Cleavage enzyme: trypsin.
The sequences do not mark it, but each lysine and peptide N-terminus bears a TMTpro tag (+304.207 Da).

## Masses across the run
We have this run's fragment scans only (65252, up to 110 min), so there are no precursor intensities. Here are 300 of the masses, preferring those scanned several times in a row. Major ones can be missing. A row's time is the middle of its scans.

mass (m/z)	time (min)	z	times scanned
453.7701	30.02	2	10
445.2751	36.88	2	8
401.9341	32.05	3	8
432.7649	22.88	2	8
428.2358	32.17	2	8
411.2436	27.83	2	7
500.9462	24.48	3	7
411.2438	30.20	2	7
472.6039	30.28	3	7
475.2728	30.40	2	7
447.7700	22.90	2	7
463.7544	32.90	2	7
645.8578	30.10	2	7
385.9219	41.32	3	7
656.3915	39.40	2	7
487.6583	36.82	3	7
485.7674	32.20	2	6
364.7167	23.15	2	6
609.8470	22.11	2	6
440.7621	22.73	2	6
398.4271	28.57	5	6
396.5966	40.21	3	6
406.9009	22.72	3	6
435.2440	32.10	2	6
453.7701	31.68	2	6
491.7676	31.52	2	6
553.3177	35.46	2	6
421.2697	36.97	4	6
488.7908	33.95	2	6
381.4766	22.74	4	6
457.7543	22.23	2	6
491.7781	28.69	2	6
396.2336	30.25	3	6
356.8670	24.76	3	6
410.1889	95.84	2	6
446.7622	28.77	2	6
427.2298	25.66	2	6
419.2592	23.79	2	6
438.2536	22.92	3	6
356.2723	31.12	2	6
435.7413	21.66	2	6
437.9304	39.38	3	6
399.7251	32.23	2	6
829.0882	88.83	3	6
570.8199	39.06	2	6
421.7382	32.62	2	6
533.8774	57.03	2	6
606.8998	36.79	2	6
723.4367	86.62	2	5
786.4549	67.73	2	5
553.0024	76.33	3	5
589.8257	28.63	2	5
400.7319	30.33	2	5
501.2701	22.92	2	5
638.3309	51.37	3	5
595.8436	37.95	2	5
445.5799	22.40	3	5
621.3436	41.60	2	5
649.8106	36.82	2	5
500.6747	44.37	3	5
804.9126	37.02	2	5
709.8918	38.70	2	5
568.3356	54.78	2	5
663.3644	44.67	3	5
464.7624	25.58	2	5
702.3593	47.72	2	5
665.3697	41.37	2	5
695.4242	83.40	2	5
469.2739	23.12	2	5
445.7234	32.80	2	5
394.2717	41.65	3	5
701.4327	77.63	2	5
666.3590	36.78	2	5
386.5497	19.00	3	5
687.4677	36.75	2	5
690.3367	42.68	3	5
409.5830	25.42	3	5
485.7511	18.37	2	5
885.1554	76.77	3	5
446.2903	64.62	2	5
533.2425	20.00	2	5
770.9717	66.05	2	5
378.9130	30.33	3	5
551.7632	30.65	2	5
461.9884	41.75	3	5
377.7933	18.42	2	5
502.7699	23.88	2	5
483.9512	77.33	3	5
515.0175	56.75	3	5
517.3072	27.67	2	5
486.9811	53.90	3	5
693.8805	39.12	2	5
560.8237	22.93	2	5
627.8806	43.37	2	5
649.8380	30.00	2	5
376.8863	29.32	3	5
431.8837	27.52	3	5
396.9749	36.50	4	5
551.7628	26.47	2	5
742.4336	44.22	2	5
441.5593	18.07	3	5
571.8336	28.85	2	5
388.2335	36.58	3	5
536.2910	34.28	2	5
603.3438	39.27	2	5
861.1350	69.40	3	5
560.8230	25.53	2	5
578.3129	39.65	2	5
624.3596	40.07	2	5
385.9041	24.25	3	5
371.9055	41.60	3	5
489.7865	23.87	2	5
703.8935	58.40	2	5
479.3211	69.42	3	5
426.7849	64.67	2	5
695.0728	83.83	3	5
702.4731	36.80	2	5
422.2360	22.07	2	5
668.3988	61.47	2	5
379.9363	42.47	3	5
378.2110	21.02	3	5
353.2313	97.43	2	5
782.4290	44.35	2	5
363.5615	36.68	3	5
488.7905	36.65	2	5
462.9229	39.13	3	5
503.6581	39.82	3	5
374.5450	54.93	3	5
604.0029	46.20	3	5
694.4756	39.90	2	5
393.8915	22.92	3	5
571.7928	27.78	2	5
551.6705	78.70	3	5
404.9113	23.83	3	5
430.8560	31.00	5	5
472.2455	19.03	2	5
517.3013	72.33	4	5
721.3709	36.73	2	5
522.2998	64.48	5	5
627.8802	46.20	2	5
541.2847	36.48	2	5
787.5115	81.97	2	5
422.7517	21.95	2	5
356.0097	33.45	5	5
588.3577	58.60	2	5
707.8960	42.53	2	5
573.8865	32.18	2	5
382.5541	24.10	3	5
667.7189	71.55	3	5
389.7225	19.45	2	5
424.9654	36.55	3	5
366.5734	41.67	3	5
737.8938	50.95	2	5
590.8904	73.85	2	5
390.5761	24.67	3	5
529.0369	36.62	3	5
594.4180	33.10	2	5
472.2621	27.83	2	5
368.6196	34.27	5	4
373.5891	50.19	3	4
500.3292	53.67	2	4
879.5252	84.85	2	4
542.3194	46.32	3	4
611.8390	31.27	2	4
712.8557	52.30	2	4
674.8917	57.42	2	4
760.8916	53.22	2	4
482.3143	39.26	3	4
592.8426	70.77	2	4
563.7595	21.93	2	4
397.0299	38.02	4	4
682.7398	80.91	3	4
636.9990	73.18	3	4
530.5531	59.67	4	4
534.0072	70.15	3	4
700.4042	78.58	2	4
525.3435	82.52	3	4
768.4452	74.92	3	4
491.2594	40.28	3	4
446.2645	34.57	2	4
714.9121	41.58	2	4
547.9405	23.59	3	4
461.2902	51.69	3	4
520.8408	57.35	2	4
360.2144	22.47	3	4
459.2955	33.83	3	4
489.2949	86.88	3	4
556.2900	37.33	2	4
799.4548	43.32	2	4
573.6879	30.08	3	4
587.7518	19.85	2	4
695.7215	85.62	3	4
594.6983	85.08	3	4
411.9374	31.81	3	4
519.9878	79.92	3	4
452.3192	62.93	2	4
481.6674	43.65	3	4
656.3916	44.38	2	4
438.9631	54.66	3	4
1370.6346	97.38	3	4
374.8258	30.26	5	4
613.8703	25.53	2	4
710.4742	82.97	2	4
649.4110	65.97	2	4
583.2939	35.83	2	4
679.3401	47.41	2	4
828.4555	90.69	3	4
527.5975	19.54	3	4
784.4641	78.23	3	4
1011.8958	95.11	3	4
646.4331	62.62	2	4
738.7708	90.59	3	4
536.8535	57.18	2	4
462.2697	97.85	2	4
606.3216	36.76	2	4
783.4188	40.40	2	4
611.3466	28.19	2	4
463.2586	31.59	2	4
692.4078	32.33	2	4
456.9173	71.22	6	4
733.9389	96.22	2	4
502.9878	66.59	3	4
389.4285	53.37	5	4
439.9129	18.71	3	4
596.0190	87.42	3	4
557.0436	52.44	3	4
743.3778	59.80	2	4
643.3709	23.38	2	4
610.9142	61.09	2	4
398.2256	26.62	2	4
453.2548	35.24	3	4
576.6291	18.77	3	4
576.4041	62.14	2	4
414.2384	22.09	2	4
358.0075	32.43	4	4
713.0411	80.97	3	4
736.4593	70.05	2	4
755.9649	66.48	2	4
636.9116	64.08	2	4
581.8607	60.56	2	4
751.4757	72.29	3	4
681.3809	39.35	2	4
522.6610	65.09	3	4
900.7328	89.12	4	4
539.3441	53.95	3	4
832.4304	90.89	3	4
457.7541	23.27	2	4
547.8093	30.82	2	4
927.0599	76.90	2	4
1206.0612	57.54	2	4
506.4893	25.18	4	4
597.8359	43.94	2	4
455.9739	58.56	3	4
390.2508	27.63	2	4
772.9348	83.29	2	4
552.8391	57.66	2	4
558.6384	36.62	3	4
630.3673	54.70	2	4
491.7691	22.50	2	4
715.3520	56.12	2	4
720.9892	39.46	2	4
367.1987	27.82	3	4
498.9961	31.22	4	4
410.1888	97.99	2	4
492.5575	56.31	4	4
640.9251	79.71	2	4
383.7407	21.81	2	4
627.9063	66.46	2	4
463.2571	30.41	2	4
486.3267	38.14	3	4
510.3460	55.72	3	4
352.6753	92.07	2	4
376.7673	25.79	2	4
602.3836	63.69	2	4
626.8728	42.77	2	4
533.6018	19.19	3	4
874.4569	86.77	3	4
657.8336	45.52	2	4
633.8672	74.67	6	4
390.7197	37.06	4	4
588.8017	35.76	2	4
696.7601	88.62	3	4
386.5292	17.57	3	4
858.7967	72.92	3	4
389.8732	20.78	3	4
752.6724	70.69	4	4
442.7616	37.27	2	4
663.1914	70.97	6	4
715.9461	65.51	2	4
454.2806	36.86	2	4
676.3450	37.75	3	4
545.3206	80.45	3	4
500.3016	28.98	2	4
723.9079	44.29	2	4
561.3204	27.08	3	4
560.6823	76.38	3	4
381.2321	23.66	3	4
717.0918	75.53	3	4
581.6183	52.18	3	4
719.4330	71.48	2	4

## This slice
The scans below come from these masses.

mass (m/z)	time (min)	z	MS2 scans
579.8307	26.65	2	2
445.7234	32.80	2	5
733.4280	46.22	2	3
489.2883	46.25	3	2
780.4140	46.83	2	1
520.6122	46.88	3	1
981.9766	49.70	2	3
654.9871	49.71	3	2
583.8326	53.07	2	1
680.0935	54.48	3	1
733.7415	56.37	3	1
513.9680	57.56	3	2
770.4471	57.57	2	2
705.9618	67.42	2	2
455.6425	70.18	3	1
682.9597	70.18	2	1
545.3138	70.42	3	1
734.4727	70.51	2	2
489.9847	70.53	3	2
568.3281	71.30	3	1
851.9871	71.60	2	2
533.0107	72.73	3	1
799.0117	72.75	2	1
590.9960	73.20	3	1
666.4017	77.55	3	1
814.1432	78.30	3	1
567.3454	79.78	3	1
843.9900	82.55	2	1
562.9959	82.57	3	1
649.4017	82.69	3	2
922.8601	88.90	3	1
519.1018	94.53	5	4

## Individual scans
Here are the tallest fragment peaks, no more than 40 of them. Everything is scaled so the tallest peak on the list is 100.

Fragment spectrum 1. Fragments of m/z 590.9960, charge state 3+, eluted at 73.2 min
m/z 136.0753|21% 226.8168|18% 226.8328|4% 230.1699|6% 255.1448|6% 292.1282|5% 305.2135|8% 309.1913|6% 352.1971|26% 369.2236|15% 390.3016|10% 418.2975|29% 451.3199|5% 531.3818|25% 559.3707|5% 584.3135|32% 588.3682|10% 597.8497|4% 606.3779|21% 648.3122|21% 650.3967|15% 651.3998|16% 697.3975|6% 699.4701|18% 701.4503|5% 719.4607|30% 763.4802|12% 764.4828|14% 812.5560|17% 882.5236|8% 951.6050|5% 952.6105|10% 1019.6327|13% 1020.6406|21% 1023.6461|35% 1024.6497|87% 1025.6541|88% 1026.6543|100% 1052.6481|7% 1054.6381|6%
Leading candidate: LSTLYQLPTM(+15.99)QR (fairly high)
Interpreted peaks:
136.0753 → imm Y
305.2135 → whole tag
390.3016 → a1
418.2975 → b1
584.3135 → y5-CH4SO
588.3682 → b3-H2O
606.3779 → b3
648.3122 → y5
697.3975 → y6-CH4SO
701.4503 → b4-H2O
719.4607 → b4
882.5236 → b5
Likely also present: ILPALPPR (2+), giving y3 369.2236, b2 531.3818, y6 650.3967, b4 699.4701, y7 763.4802, b5 812.5560

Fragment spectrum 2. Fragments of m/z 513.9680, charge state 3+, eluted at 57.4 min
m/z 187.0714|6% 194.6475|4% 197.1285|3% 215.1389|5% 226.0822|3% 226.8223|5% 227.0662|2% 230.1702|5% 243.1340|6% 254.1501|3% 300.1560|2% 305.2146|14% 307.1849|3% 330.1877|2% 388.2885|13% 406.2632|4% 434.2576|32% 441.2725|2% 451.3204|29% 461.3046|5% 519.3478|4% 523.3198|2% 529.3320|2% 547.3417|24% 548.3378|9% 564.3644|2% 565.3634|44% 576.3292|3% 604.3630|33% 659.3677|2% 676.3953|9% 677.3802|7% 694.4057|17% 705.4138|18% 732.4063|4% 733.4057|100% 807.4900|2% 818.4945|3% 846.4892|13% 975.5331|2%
Leading candidate: EIGELENK (high)
Interpreted peaks:
187.0714 → internal GE
215.1389 → internal EL-CO
243.1340 → internal EL
300.1560 → internal IGE
305.2146 → whole tag
406.2632 → a1
434.2576 → b1
451.3204 → y1
519.3478 → a2
529.3320 → b2-H2O
547.3417 → b2
548.3378 → y2-NH3
565.3634 → y2
604.3630 → b3
676.3953 → y3-H2O
677.3802 → y3-NH3
694.4057 → y3
705.4138 → a4
733.4057 → b4
807.4900 → y4
818.4945 → a5
846.4892 → b5
975.5331 → b6

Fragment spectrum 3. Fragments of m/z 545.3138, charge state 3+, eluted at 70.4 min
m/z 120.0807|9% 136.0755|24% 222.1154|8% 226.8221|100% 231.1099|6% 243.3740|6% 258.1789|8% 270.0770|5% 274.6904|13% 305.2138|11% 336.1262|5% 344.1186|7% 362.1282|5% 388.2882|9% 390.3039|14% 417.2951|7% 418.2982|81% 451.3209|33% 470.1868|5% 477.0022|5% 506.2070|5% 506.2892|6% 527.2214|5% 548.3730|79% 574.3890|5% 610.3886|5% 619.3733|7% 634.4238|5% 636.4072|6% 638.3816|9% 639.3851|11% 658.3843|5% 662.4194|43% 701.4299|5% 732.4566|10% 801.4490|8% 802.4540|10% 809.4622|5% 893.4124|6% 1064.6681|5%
Leading candidate: IPFM(+15.99)NYPK (low) / LPFM(+15.99)NYPK (very low)
The I/L forms fit the peaks equally well.
Interpreted peaks, assuming the first:
120.0807 → imm F
136.0755 → imm Y
274.6904 → y2++
305.2138 → whole tag
390.3039 → a1
418.2982 → b1
451.3209 → y1
506.2070 → internal PFM(+15.99)N
548.3730 → y2
634.4238 → a3
662.4194 → b3
809.4622 → b4

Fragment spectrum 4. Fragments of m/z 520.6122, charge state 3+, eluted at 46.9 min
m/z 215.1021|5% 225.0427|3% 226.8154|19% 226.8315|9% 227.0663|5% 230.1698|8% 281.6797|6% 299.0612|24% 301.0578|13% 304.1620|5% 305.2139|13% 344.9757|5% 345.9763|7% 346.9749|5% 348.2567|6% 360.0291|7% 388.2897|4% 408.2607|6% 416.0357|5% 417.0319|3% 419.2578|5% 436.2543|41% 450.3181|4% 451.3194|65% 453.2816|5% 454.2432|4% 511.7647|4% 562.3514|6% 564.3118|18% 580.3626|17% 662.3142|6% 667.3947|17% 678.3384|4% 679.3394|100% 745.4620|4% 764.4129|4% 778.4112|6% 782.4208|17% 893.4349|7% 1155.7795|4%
Leading candidate: MQDVDSEK (high)
Interpreted peaks:
215.1021 → internal DV
281.6797 → y2-H2O++
305.2139 → whole tag
408.2607 → a1
436.2543 → b1
451.3194 → y1
562.3514 → y2-H2O
564.3118 → b2
580.3626 → y2
662.3142 → b3-NH3
667.3947 → y3
679.3394 → b3
764.4129 → y4-H2O
778.4112 → b4
782.4208 → y4
893.4349 → b5

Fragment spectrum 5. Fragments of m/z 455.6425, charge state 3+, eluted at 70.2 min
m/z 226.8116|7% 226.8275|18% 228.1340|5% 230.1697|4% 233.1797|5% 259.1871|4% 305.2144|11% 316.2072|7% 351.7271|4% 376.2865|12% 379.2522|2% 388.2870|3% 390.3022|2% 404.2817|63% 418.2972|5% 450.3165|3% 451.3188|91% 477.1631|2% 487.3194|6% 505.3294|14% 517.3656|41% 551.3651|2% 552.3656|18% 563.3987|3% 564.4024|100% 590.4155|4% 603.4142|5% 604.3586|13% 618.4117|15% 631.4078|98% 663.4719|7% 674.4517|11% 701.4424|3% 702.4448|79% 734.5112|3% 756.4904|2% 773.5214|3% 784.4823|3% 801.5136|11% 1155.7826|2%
Leading candidate: VINAVIK (high)
Interpreted peaks:
228.1340 → internal IN
305.2144 → whole tag
376.2865 → a1
404.2817 → b1
451.3188 → y1
517.3656 → b2
564.4024 → y2
603.4142 → a3
631.4078 → b3
663.4719 → y3
674.4517 → a4
702.4448 → b4
734.5112 → y4
773.5214 → a5
784.4823 → b5-NH3
801.5136 → b5

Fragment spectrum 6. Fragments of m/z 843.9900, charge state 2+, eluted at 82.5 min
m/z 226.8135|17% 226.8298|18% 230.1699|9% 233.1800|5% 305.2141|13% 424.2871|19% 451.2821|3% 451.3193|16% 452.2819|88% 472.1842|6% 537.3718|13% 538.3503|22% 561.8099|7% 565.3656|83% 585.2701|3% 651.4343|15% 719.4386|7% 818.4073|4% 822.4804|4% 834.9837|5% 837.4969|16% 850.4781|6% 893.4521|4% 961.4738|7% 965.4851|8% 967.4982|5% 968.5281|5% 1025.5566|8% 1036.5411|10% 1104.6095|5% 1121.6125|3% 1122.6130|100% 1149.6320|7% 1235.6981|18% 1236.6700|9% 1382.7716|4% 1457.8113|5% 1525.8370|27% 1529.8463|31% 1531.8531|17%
Leading candidate: FLPGMGELSK (high)
Interpreted peaks:
305.2141 → whole tag
424.2871 → a1
451.3193 → y1
452.2819 → b1
472.1842 → internal PGMGE
537.3718 → a2
538.3503 → y2
561.8099 → y8++
565.3656 → b2
585.2701 → internal PGMGEL
651.4343 → y3
719.4386 → b4
822.4804 → a5
834.9837 → precursor-H2O++
837.4969 → y5
850.4781 → b5
1025.5566 → y7
1036.5411 → b7
1104.6095 → y8-H2O
1122.6130 → y8
1149.6320 → b8
1235.6981 → y9
1236.6700 → b9

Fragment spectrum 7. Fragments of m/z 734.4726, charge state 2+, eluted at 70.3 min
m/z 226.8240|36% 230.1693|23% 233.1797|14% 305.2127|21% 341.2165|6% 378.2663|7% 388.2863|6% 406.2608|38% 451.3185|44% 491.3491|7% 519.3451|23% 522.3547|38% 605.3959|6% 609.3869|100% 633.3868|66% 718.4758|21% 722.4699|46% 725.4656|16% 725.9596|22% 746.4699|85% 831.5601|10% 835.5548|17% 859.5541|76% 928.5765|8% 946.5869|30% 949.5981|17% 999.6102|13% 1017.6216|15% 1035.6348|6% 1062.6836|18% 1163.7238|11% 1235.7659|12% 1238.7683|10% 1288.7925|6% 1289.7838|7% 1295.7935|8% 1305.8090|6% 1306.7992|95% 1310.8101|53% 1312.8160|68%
Leading candidate: TLNLISAK (high)
Interpreted peaks:
305.2127 → whole tag
341.2165 → internal LNL
378.2663 → a1
406.2608 → b1
451.3185 → y1
491.3491 → a2
519.3451 → b2
522.3547 → y2
605.3959 → a3
609.3869 → y3
633.3868 → b3
718.4758 → a4
722.4699 → y4
725.4656 → precursor-H2O++
725.9596 → precursor-NH3++
746.4699 → b4
831.5601 → a5
835.5548 → y5
859.5541 → b5
928.5765 → b6-H2O
946.5869 → b6
949.5981 → y6
999.6102 → b7-H2O
1017.6216 → b7
1062.6836 → y7

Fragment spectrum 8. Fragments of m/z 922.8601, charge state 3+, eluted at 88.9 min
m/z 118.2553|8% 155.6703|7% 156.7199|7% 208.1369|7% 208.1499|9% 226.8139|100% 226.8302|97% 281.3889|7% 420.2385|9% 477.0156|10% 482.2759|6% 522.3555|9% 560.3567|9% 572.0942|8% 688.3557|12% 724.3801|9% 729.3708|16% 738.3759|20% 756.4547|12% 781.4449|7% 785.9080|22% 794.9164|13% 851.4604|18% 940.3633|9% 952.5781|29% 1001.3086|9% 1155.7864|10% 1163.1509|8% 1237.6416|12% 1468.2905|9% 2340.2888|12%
Leading candidate: DLTFNDQVHTLLLPVSFAK (high)
Interpreted peaks:
420.2385 → b1
522.3555 → y2
729.3708 → b10-H2O++
738.3759 → b10++
756.4547 → y4
781.4449 → b4
785.9080 → b11-H2O++
794.9164 → b11++
851.4604 → b12++
952.5781 → y6
1237.6416 → b8

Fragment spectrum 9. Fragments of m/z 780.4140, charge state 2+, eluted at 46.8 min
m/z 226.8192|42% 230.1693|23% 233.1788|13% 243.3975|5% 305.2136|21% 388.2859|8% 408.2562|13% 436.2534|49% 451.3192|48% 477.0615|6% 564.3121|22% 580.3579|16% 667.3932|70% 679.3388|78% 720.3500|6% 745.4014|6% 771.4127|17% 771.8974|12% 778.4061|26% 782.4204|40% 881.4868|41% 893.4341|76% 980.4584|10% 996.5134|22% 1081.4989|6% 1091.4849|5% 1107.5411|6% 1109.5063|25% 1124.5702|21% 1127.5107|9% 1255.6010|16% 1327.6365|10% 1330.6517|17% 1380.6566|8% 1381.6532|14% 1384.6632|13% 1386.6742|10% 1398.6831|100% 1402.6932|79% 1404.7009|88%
The same neutral mass as scan 4, at another charge and at about the same time. Recurring here: that scan's b2, b3, b4, b5, y1, y2, y3 and y4.
Leading candidate: MQDVDSEK (high)
Interpreted peaks:
305.2136 → whole tag
408.2562 → a1
436.2534 → b1
451.3192 → y1
564.3121 → b2
580.3579 → y2
667.3932 → y3
679.3388 → b3
771.4127 → precursor-H2O++
771.8974 → precursor-NH3++
778.4061 → b4
782.4204 → y4
881.4868 → y5
893.4341 → b5
980.4584 → b6
996.5134 → y6
1107.5411 → y7-NH3
1109.5063 → b7
1124.5702 → y7

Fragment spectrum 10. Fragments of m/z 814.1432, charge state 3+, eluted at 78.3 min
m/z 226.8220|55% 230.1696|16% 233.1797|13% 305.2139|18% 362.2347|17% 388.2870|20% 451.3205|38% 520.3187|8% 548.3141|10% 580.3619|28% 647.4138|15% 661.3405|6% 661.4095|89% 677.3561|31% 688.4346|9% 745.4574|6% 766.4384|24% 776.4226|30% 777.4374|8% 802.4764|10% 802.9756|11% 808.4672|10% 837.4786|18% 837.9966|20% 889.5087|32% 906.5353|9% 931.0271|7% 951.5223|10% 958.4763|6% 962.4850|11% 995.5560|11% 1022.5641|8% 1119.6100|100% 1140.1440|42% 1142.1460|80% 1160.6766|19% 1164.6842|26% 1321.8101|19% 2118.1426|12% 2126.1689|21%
Leading candidate: GWEVLKPANAWEK (high)
Interpreted peaks:
305.2139 → whole tag
362.2347 → b1
451.3205 → y1
520.3187 → a2
548.3141 → b2
580.3619 → y2
661.4095 → b6++
677.3561 → b3
745.4574 → b8++
766.4384 → y3
776.4226 → b4
802.4764 → b9++
802.9756 → b9++ isotope
808.4672 → precursor-NH3+++
837.4786 → y4
837.9966 → b10++
889.5087 → b5
931.0271 → b11++
951.5223 → y5
995.5560 → b12++
1022.5641 → y6
1119.6100 → y7
1321.8101 → b6

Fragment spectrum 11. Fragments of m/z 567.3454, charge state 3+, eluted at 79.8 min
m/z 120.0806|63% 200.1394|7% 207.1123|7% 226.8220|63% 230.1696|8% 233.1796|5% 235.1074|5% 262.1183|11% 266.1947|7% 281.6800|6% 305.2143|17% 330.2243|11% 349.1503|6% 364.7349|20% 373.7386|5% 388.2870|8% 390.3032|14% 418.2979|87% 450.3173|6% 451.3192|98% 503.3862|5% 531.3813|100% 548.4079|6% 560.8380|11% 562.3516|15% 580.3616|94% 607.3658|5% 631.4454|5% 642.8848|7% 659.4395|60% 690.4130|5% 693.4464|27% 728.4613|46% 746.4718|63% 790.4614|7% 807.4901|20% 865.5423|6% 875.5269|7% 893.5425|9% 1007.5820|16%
Leading candidate: IIQSFNLEK (high)
Interpreted peaks:
120.0806 → imm F
207.1123 → internal SF-CO
235.1074 → internal SF
262.1183 → internal FN
281.6800 → y2-H2O++
305.2143 → whole tag
349.1503 → internal SFN
390.3032 → a1
418.2979 → b1
451.3192 → y1
503.3862 → a2
531.3813 → b2
562.3516 → y2-H2O
580.3616 → y2
631.4454 → a3
659.4395 → b3
693.4464 → y3
728.4613 → b4-H2O
746.4718 → b4
790.4614 → y4-NH3
807.4901 → y4
865.5423 → a5
875.5269 → b5-H2O
893.5425 → b5
1007.5820 → b6

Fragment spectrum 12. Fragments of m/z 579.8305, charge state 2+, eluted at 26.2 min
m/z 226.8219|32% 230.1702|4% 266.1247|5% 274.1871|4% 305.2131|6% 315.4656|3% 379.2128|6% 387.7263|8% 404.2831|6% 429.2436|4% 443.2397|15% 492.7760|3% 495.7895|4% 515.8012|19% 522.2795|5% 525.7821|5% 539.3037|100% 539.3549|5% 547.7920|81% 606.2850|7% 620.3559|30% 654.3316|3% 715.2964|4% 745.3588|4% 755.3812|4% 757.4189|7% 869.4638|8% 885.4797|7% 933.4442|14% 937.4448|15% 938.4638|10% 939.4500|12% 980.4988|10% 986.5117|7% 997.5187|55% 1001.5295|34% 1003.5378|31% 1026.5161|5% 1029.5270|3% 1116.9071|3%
Leading candidate: VTDHQVR (high)
Interpreted peaks:
274.1871 → y2
305.2131 → whole tag
379.2128 → b4++
404.2831 → b1
443.2397 → b5++
492.7760 → b6++
522.2795 → y4-NH3
539.3037 → y4
620.3559 → b3
654.3316 → y5
755.3812 → y6
757.4189 → b4
885.4797 → b5

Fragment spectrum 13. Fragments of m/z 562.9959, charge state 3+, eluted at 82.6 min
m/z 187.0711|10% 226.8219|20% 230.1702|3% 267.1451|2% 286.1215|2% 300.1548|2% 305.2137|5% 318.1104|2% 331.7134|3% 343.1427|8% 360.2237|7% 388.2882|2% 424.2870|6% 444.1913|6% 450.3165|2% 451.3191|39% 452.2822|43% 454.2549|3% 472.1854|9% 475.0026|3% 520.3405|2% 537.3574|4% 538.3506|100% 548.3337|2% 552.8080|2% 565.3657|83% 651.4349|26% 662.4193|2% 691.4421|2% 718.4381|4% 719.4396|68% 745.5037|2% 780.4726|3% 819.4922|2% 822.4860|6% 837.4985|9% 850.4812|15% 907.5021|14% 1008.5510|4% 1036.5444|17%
The same neutral mass as scan 6, at another charge and at about the same time. Shared peaks include scan 6's b2, b4, b5, b7, y1, y2, y3 and y5.
Leading candidate: FLPGMGELSK (high)
Interpreted peaks:
187.0711 → internal GE
286.1215 → internal PGM
300.1548 → internal GEL
305.2137 → whole tag
318.1104 → internal MGE
343.1427 → internal PGMG
424.2870 → a1
451.3191 → y1
452.2822 → b1
472.1854 → internal PGMGE
520.3405 → y2-H2O
538.3506 → y2
552.8080 → y8-H2O++
565.3657 → b2
651.4349 → y3
662.4193 → b3
691.4421 → a4
719.4396 → b4
780.4726 → y4
819.4922 → y5-H2O
822.4860 → a5
837.4985 → y5
850.4812 → b5
907.5021 → b6
1008.5510 → a7
1036.5444 → b7

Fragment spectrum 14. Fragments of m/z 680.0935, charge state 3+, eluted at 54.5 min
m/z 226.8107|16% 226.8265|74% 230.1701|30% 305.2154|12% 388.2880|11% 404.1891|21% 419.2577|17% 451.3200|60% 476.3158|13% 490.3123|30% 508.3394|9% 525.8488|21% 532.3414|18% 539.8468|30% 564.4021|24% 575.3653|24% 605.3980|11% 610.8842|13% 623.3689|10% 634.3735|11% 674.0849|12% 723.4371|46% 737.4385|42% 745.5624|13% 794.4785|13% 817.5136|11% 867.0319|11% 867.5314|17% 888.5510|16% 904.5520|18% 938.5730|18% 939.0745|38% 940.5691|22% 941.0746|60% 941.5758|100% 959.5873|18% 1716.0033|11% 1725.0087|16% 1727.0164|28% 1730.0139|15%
Leading candidate: none found

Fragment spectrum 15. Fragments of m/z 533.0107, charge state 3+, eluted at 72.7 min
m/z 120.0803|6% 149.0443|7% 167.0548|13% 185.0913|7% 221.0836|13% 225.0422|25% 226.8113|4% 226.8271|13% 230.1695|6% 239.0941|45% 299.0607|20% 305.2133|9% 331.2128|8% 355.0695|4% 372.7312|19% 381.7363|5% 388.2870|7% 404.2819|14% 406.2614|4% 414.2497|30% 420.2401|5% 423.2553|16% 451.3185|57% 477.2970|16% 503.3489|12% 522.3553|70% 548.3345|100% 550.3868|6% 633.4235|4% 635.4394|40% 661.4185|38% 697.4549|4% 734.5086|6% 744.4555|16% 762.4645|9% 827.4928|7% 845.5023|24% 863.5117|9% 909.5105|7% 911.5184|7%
Leading candidate: TAAITTVLAK (high)
Interpreted peaks:
305.2133 → whole tag
406.2614 → b1
451.3185 → y1
477.2970 → b2
522.3553 → y2
548.3345 → b3
633.4235 → a4
635.4394 → y3
661.4185 → b4
734.5086 → y4
744.4555 → b5-H2O
762.4645 → b5
845.5023 → b6-H2O
863.5117 → b6

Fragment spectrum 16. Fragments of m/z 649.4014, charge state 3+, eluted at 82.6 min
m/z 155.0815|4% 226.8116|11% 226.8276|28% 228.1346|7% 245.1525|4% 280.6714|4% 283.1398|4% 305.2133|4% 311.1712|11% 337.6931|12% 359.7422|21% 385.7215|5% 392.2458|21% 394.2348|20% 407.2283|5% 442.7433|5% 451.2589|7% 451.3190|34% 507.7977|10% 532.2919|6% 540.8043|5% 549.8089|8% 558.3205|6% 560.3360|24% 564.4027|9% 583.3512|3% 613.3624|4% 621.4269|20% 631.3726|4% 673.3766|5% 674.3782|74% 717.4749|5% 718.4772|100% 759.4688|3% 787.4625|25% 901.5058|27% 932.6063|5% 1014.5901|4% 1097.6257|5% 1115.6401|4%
Leading candidate: SPANLNITLPGIK (high)
Interpreted peaks:
155.0815 → internal PG
228.1346 → internal NL
283.1398 → internal PAN
305.2133 → whole tag
359.7422 → y4++
392.2458 → b1
451.3190 → y1
560.3360 → b3
564.4027 → y2
621.4269 → y3
674.3782 → b4
718.4772 → y4
759.4688 → a5
787.4625 → b5
901.5058 → b6
932.6063 → y6
1014.5901 → b7
1097.6257 → b8-H2O
1115.6401 → b8

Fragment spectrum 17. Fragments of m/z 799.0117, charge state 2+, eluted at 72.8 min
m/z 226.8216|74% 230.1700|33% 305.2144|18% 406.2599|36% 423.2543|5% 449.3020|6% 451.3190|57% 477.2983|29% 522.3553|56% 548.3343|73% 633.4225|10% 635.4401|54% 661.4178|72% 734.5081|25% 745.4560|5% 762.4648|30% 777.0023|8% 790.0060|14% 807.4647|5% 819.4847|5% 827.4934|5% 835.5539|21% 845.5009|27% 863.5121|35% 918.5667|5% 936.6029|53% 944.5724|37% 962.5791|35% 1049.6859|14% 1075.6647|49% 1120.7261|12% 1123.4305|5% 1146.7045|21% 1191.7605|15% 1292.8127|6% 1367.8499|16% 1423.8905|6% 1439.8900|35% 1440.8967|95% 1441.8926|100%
Same neutral mass as scan 15, in a different charge state and at about the same time. Shared peaks include that scan's b3, b4, b5, b6, y1, y2, y3 and y4.
Leading candidate: TAAITTVLAK (high)
Interpreted peaks:
305.2144 → whole tag
406.2599 → b1
449.3020 → a2
451.3190 → y1
477.2983 → b2
522.3553 → y2
548.3343 → b3
633.4225 → a4
635.4401 → y3
661.4178 → b4
734.5081 → y4
762.4648 → b5
790.0060 → precursor-H2O++
835.5539 → y5
845.5009 → b6-H2O
863.5121 → b6
936.6029 → y6
944.5724 → b7-H2O
962.5791 → b7
1049.6859 → y7
1075.6647 → b8
1120.7261 → y8
1146.7045 → b9
1191.7605 → y9

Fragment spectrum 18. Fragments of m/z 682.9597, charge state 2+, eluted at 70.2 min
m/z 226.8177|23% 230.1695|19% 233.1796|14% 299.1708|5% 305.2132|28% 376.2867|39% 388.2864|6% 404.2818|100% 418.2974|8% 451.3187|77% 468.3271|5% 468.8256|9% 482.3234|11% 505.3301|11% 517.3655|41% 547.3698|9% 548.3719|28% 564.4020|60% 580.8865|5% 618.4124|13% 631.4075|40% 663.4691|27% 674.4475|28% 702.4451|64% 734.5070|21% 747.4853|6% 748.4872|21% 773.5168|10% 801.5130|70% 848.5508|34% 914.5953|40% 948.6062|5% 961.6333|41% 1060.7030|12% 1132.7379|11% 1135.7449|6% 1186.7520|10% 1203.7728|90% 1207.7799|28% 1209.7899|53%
Same neutral mass as scan 5, at another charge and at about the same time. The peaks in common include scan 5's b2, b3, b4, b5, y1, y2, y3 and y4.
Leading candidate: VINAVIK (high)
Interpreted peaks:
299.1708 → internal INA
305.2132 → whole tag
376.2867 → a1
404.2818 → b1
451.3187 → y1
517.3655 → b2
564.4020 → y2
631.4075 → b3
663.4691 → y3
674.4475 → precursor-NH3++
702.4451 → b4
734.5070 → y4
773.5168 → a5
801.5130 → b5
848.5508 → y5
914.5953 → b6
961.6333 → y6

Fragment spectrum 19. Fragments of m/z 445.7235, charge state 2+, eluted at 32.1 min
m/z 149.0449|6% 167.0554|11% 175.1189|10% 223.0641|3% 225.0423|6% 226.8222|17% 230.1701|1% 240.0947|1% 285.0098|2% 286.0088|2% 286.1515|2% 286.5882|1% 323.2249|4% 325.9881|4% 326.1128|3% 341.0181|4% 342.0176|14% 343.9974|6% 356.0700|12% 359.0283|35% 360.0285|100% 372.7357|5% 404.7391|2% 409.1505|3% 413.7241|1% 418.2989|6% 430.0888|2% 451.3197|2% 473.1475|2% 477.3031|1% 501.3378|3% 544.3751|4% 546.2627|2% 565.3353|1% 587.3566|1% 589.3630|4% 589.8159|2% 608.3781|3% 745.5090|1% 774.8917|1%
Leading candidate: no reliable match

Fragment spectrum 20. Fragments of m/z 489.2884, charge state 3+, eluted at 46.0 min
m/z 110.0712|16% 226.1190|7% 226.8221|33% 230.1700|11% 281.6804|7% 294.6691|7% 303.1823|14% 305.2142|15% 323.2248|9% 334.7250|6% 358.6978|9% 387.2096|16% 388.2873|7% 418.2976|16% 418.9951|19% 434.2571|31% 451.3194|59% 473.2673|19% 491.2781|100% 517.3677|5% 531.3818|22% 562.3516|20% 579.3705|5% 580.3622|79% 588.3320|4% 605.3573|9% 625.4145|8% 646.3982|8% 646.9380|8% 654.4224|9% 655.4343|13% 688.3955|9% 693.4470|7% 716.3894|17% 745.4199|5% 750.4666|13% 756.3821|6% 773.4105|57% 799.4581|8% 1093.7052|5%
Leading candidate: EGPQGIEK (high)
Interpreted peaks:
226.1190 → internal PQ
281.6804 → y2-H2O++
305.2142 → whole tag
434.2571 → b1
451.3194 → y1
473.2673 → b2-H2O
491.2781 → b2
562.3516 → y2-H2O
580.3622 → y2
588.3320 → b3
688.3955 → a4
693.4470 → y3
716.3894 → b4
745.4199 → a5
750.4666 → y4
756.3821 → b5-NH3
773.4105 → b5

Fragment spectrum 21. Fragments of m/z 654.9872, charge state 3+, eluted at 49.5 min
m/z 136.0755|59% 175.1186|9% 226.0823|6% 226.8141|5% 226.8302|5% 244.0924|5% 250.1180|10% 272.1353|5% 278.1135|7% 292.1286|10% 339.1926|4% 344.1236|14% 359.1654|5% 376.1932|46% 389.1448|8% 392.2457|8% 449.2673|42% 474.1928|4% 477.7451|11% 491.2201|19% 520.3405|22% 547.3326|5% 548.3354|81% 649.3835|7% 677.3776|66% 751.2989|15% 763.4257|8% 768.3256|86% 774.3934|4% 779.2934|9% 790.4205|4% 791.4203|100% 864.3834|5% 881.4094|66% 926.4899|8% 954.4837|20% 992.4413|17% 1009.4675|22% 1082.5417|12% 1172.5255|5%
Leading candidate: SGVENYQINYDSNR (high)
Interpreted peaks:
136.0755 → imm Y
175.1186 → y1
226.0823 → internal EN-H2O
244.0924 → internal EN
250.1180 → internal NY-CO
272.1353 → y2-NH3
278.1135 → internal NY
292.1286 → internal YQ
359.1654 → y3-NH3
376.1932 → y3
392.2457 → b1
449.2673 → b2
474.1928 → y4-NH3
491.2201 → y4
520.3405 → a3
548.3354 → b3
649.3835 → a4
677.3776 → b4
751.2989 → y6-NH3
763.4257 → a5
768.3256 → y6
774.3934 → b5-NH3
791.4203 → b5
864.3834 → y7-NH3
881.4094 → y7
926.4899 → a6
954.4837 → b6
992.4413 → y8-NH3
1009.4675 → y8
1082.5417 → b7
1172.5255 → y9

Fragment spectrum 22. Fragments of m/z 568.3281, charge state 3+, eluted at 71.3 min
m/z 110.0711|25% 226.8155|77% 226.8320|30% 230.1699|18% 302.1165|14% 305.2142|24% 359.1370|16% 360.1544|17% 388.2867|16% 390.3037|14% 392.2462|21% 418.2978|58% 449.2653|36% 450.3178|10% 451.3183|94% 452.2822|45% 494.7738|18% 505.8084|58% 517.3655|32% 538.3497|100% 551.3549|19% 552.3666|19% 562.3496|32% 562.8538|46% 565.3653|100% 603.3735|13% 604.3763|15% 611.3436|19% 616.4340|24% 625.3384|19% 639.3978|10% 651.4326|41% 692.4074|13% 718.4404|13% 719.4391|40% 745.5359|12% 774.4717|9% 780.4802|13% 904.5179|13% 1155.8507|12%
Relative to scan 13, the neutral mass is about 16.00 Da heavier. The peaks in common include that scan's b1, b2, b4, y1, y2, y3 and y4.
Leading candidate: FLPGM(+15.99)GELSK (high)
Interpreted peaks:
302.1165 → internal PGM(+15.99)
305.2142 → whole tag
359.1370 → internal PGM(+15.99)G
451.3183 → y1
452.2822 → b1
538.3497 → y2
565.3653 → b2
651.4326 → y3
719.4391 → b4
780.4802 → y4

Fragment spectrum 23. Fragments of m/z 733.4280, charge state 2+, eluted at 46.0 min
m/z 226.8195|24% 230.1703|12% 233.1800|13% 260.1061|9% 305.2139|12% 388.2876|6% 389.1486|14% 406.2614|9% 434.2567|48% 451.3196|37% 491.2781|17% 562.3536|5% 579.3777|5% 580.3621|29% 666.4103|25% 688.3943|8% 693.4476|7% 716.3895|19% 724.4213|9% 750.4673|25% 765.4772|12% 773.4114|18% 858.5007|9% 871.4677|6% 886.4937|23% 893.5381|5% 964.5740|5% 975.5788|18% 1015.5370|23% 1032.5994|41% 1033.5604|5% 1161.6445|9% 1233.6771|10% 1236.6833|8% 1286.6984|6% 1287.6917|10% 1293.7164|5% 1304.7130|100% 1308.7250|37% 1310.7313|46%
Same neutral mass as scan 20, at another charge and at about the same time. Shared peaks include scan 20's b1, b2, b4, b5, y1, y2, y3 and y4.
Leading candidate: EGPQGIEK (high)
Interpreted peaks:
305.2139 → whole tag
406.2614 → a1
434.2567 → b1
451.3196 → y1
491.2781 → b2
562.3536 → y2-H2O
580.3621 → y2
688.3943 → a4
693.4476 → y3
716.3895 → b4
724.4213 → precursor-H2O++
750.4673 → y4
773.4114 → b5
858.5007 → a6
886.4937 → b6
975.5788 → y6
1015.5370 → b7
1032.5994 → y7

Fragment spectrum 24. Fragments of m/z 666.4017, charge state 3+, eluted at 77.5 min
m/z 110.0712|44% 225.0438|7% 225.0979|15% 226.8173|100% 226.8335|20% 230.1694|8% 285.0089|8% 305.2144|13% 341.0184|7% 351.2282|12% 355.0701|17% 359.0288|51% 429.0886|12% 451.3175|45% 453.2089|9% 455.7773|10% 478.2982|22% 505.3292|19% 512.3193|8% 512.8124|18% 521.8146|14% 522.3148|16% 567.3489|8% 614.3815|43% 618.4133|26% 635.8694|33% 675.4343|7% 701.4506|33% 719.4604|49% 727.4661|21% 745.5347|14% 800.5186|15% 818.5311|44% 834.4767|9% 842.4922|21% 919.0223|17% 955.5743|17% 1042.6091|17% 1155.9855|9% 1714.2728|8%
Leading candidate: SLITVHSLDLYK (high)
Interpreted peaks:
110.0712 → imm H
225.0979 → internal HS
305.2144 → whole tag
451.3175 → y1
453.2089 → internal HSLD
478.2982 → b6++
505.3292 → b2
512.8124 → b7-H2O++
521.8146 → b7++
522.3148 → b7++ isotope
614.3815 → y2
618.4133 → b3
635.8694 → b9++
701.4506 → b4-H2O
719.4604 → b4
727.4661 → y3
800.5186 → b5-H2O
818.5311 → b5
842.4922 → y4
1042.6091 → b7

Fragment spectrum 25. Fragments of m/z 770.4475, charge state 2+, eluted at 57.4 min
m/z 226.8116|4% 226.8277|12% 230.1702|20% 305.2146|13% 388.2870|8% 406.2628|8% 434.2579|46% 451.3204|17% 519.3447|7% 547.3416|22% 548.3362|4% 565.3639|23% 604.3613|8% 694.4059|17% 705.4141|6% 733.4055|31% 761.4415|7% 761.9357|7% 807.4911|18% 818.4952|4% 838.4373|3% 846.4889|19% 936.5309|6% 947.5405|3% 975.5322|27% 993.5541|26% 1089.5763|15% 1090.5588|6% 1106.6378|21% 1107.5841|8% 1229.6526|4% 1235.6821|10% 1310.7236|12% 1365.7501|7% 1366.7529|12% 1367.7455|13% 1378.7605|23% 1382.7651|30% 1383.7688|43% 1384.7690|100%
Same neutral mass as scan 2, at another charge and at about the same time. Recurring here: scan 2's b3, b4, b5, b6, y1, y2, y3 and y4.
Leading candidate: EIGELENK (high)
Interpreted peaks:
305.2146 → whole tag
406.2628 → a1
434.2579 → b1
451.3204 → y1
519.3447 → a2
547.3416 → b2
548.3362 → y2-NH3
565.3639 → y2
604.3613 → b3
694.4059 → y3
705.4141 → a4
733.4055 → b4
761.4415 → precursor-H2O++
761.9357 → precursor-NH3++
807.4911 → y4
818.4952 → a5
846.4889 → b5
936.5309 → y5
947.5405 → a6
975.5322 → b6
993.5541 → y6
1089.5763 → b7
1106.6378 → y7

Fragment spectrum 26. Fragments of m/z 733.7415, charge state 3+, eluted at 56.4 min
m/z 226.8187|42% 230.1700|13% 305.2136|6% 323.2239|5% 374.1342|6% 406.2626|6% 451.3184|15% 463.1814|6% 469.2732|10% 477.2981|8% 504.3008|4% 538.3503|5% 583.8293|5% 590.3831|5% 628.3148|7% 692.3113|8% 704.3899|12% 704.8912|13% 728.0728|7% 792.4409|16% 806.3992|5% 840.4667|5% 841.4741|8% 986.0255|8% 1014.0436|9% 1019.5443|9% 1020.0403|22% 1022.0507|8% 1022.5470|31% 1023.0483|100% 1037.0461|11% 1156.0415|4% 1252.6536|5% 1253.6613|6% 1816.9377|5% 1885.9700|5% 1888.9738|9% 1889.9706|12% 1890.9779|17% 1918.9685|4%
Leading candidate: TAISDLEVENRESK (high)
Interpreted peaks:
305.2136 → whole tag
406.2626 → b1
451.3184 → y1
469.2732 → y5++
477.2981 → b2
538.3503 → y2
590.3831 → b3
704.3899 → y9++
704.8912 → y9++ isotope
792.4409 → b5

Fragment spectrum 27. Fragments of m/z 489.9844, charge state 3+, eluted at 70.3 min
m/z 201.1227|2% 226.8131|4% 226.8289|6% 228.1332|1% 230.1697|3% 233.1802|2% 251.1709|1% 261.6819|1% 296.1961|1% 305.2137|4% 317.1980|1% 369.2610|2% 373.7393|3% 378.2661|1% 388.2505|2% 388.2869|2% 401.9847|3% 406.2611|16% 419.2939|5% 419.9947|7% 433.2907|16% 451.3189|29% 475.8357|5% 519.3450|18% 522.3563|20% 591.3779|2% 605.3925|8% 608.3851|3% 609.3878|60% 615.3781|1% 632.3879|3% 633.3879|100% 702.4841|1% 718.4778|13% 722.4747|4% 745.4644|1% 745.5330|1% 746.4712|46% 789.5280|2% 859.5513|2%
Same neutral mass as scan 7, at another charge and at about the same time. Recurring here: scan 7's b2, b3, b4, b5, y1, y2, y3 and y4.
Leading candidate: TLNLISAK (high)
Interpreted peaks:
201.1227 → internal IS
228.1332 → internal LN
261.6819 → y2++
296.1961 → y3-H2O++
305.2137 → whole tag
378.2661 → a1
406.2611 → b1
451.3189 → y1
519.3450 → b2
522.3563 → y2
591.3779 → y3-H2O
605.3925 → a3
609.3878 → y3
615.3781 → b3-H2O
633.3879 → b3
718.4778 → a4
722.4747 → y4
746.4712 → b4
859.5513 → b5

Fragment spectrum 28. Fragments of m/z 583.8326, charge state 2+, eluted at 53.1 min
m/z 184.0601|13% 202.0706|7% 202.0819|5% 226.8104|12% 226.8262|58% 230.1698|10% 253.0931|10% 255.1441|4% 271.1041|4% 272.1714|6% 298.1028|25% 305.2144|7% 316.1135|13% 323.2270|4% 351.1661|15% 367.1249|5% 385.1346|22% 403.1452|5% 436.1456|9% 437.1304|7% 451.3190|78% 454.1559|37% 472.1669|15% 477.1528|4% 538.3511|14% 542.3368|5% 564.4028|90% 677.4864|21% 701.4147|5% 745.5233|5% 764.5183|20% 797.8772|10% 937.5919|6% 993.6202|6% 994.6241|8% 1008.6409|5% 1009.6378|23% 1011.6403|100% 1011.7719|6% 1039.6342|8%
Leading candidate: not identified

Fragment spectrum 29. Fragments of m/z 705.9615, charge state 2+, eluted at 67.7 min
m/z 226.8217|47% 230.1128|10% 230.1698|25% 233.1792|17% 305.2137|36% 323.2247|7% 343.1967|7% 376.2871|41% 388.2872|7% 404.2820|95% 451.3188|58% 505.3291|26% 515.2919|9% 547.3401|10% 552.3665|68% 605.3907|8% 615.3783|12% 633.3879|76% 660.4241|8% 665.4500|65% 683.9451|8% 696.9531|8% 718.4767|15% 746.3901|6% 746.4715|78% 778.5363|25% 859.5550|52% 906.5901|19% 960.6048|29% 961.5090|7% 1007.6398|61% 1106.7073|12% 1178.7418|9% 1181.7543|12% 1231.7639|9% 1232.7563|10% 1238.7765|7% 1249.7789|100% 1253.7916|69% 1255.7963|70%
Leading candidate: VTQILTK (high)
Interpreted peaks:
230.1128 → internal TQ
305.2137 → whole tag
343.1967 → internal TQI
376.2871 → a1
404.2820 → b1
451.3188 → y1
505.3291 → b2
552.3665 → y2
605.3907 → a3
615.3783 → b3-H2O
633.3879 → b3
665.4500 → y3
696.9531 → precursor-H2O++
718.4767 → a4
746.4715 → b4
778.5363 → y4
859.5550 → b5
906.5901 → y5
960.6048 → b6
1007.6398 → y6

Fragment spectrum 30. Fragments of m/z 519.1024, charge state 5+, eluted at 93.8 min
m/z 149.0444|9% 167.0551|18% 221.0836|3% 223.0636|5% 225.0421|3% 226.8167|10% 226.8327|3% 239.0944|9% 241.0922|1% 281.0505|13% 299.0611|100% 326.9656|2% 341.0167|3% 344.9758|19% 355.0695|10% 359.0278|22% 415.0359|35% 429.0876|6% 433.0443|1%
Leading candidate: no confident match

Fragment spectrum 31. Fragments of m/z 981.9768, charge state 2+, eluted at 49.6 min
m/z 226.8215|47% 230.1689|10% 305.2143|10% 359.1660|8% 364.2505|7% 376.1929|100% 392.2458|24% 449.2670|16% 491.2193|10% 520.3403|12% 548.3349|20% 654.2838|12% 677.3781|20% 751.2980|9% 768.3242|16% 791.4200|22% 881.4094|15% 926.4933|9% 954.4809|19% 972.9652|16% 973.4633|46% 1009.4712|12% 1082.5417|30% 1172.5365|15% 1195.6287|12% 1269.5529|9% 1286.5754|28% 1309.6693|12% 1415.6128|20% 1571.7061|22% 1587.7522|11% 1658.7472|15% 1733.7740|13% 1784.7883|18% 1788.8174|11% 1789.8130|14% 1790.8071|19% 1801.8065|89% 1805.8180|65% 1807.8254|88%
The same neutral mass as scan 21, at another charge and at about the same time. The peaks in common include that scan's b6, b7, y3, y4, y6, y7, y8 and y9.
Leading candidate: SGVENYQINYDSNR (high)
Interpreted peaks:
305.2143 → whole tag
359.1660 → y3-NH3
364.2505 → a1
376.1929 → y3
392.2458 → b1
449.2670 → b2
491.2193 → y4
520.3403 → a3
548.3349 → b3
654.2838 → y5
677.3781 → b4
751.2980 → y6-NH3
768.3242 → y6
791.4200 → b5
881.4094 → y7
926.4933 → a6
954.4809 → b6
972.9652 → precursor-H2O++
973.4633 → precursor-NH3++
1009.4712 → y8
1082.5417 → b7
1172.5365 → y9
1195.6287 → b8
1269.5529 → y10-NH3
1286.5754 → y10
1309.6693 → b9
1415.6128 → y11
1571.7061 → y13
1587.7522 → b11
1788.8174 → b13
1789.8130 → b13 isotope
1790.8071 → b13 2nd isotope

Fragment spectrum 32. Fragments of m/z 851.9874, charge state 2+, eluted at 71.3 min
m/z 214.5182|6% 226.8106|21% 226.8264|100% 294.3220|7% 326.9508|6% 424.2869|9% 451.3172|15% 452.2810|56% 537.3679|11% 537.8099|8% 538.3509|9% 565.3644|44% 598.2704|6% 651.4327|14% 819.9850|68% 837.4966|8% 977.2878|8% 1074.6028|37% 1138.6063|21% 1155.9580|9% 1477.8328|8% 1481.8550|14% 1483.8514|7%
Same neutral mass as scan 22, in a different charge state and at about the same time. The peaks in common include scan 22's b1, b2, y1, y2 and y3.
Leading candidate: FLPGM(+15.99)GELSK (high)
Interpreted peaks:
424.2869 → a1
451.3172 → y1
452.2810 → b1
537.3679 → a2
538.3509 → y2
565.3644 → b2
651.4327 → y3
819.9850 → precursor-CH4SO++
837.4966 → y5
1074.6028 → y8-CH4SO
1138.6063 → y8

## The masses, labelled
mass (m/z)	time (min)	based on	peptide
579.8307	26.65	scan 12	VTDHQVR
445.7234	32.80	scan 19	unknown
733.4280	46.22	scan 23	EGPQGIEK
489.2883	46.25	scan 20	EGPQGIEK
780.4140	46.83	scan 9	MQDVDSEK
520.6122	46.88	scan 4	MQDVDSEK
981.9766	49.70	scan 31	SGVENYQINYDSNR
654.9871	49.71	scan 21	SGVENYQINYDSNR
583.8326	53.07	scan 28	unknown
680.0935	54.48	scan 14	unknown
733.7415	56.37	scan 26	TAISDLEVENRESK
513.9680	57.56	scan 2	EIGELENK
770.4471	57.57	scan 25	EIGELENK
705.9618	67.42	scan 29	VTQILTK
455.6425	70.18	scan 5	VINAVIK
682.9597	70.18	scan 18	VINAVIK
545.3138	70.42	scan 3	IPFM(+15.99)NYPK (I or L uncertain)
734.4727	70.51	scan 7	TLNLISAK
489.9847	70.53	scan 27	TLNLISAK
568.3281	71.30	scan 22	FLPGM(+15.99)GELSK
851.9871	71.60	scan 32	FLPGM(+15.99)GELSK
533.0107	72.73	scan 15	TAAITTVLAK
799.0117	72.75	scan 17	TAAITTVLAK
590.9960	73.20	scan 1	LSTLYQLPTM(+15.99)QR
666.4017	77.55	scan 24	SLITVHSLDLYK
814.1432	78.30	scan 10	GWEVLKPANAWEK
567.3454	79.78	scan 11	IIQSFNLEK
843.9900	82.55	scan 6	FLPGMGELSK
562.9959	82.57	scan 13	FLPGMGELSK
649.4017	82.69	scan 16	SPANLNITLPGIK
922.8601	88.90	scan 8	DLTFNDQVHTLLLPVSFAK
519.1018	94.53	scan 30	unknown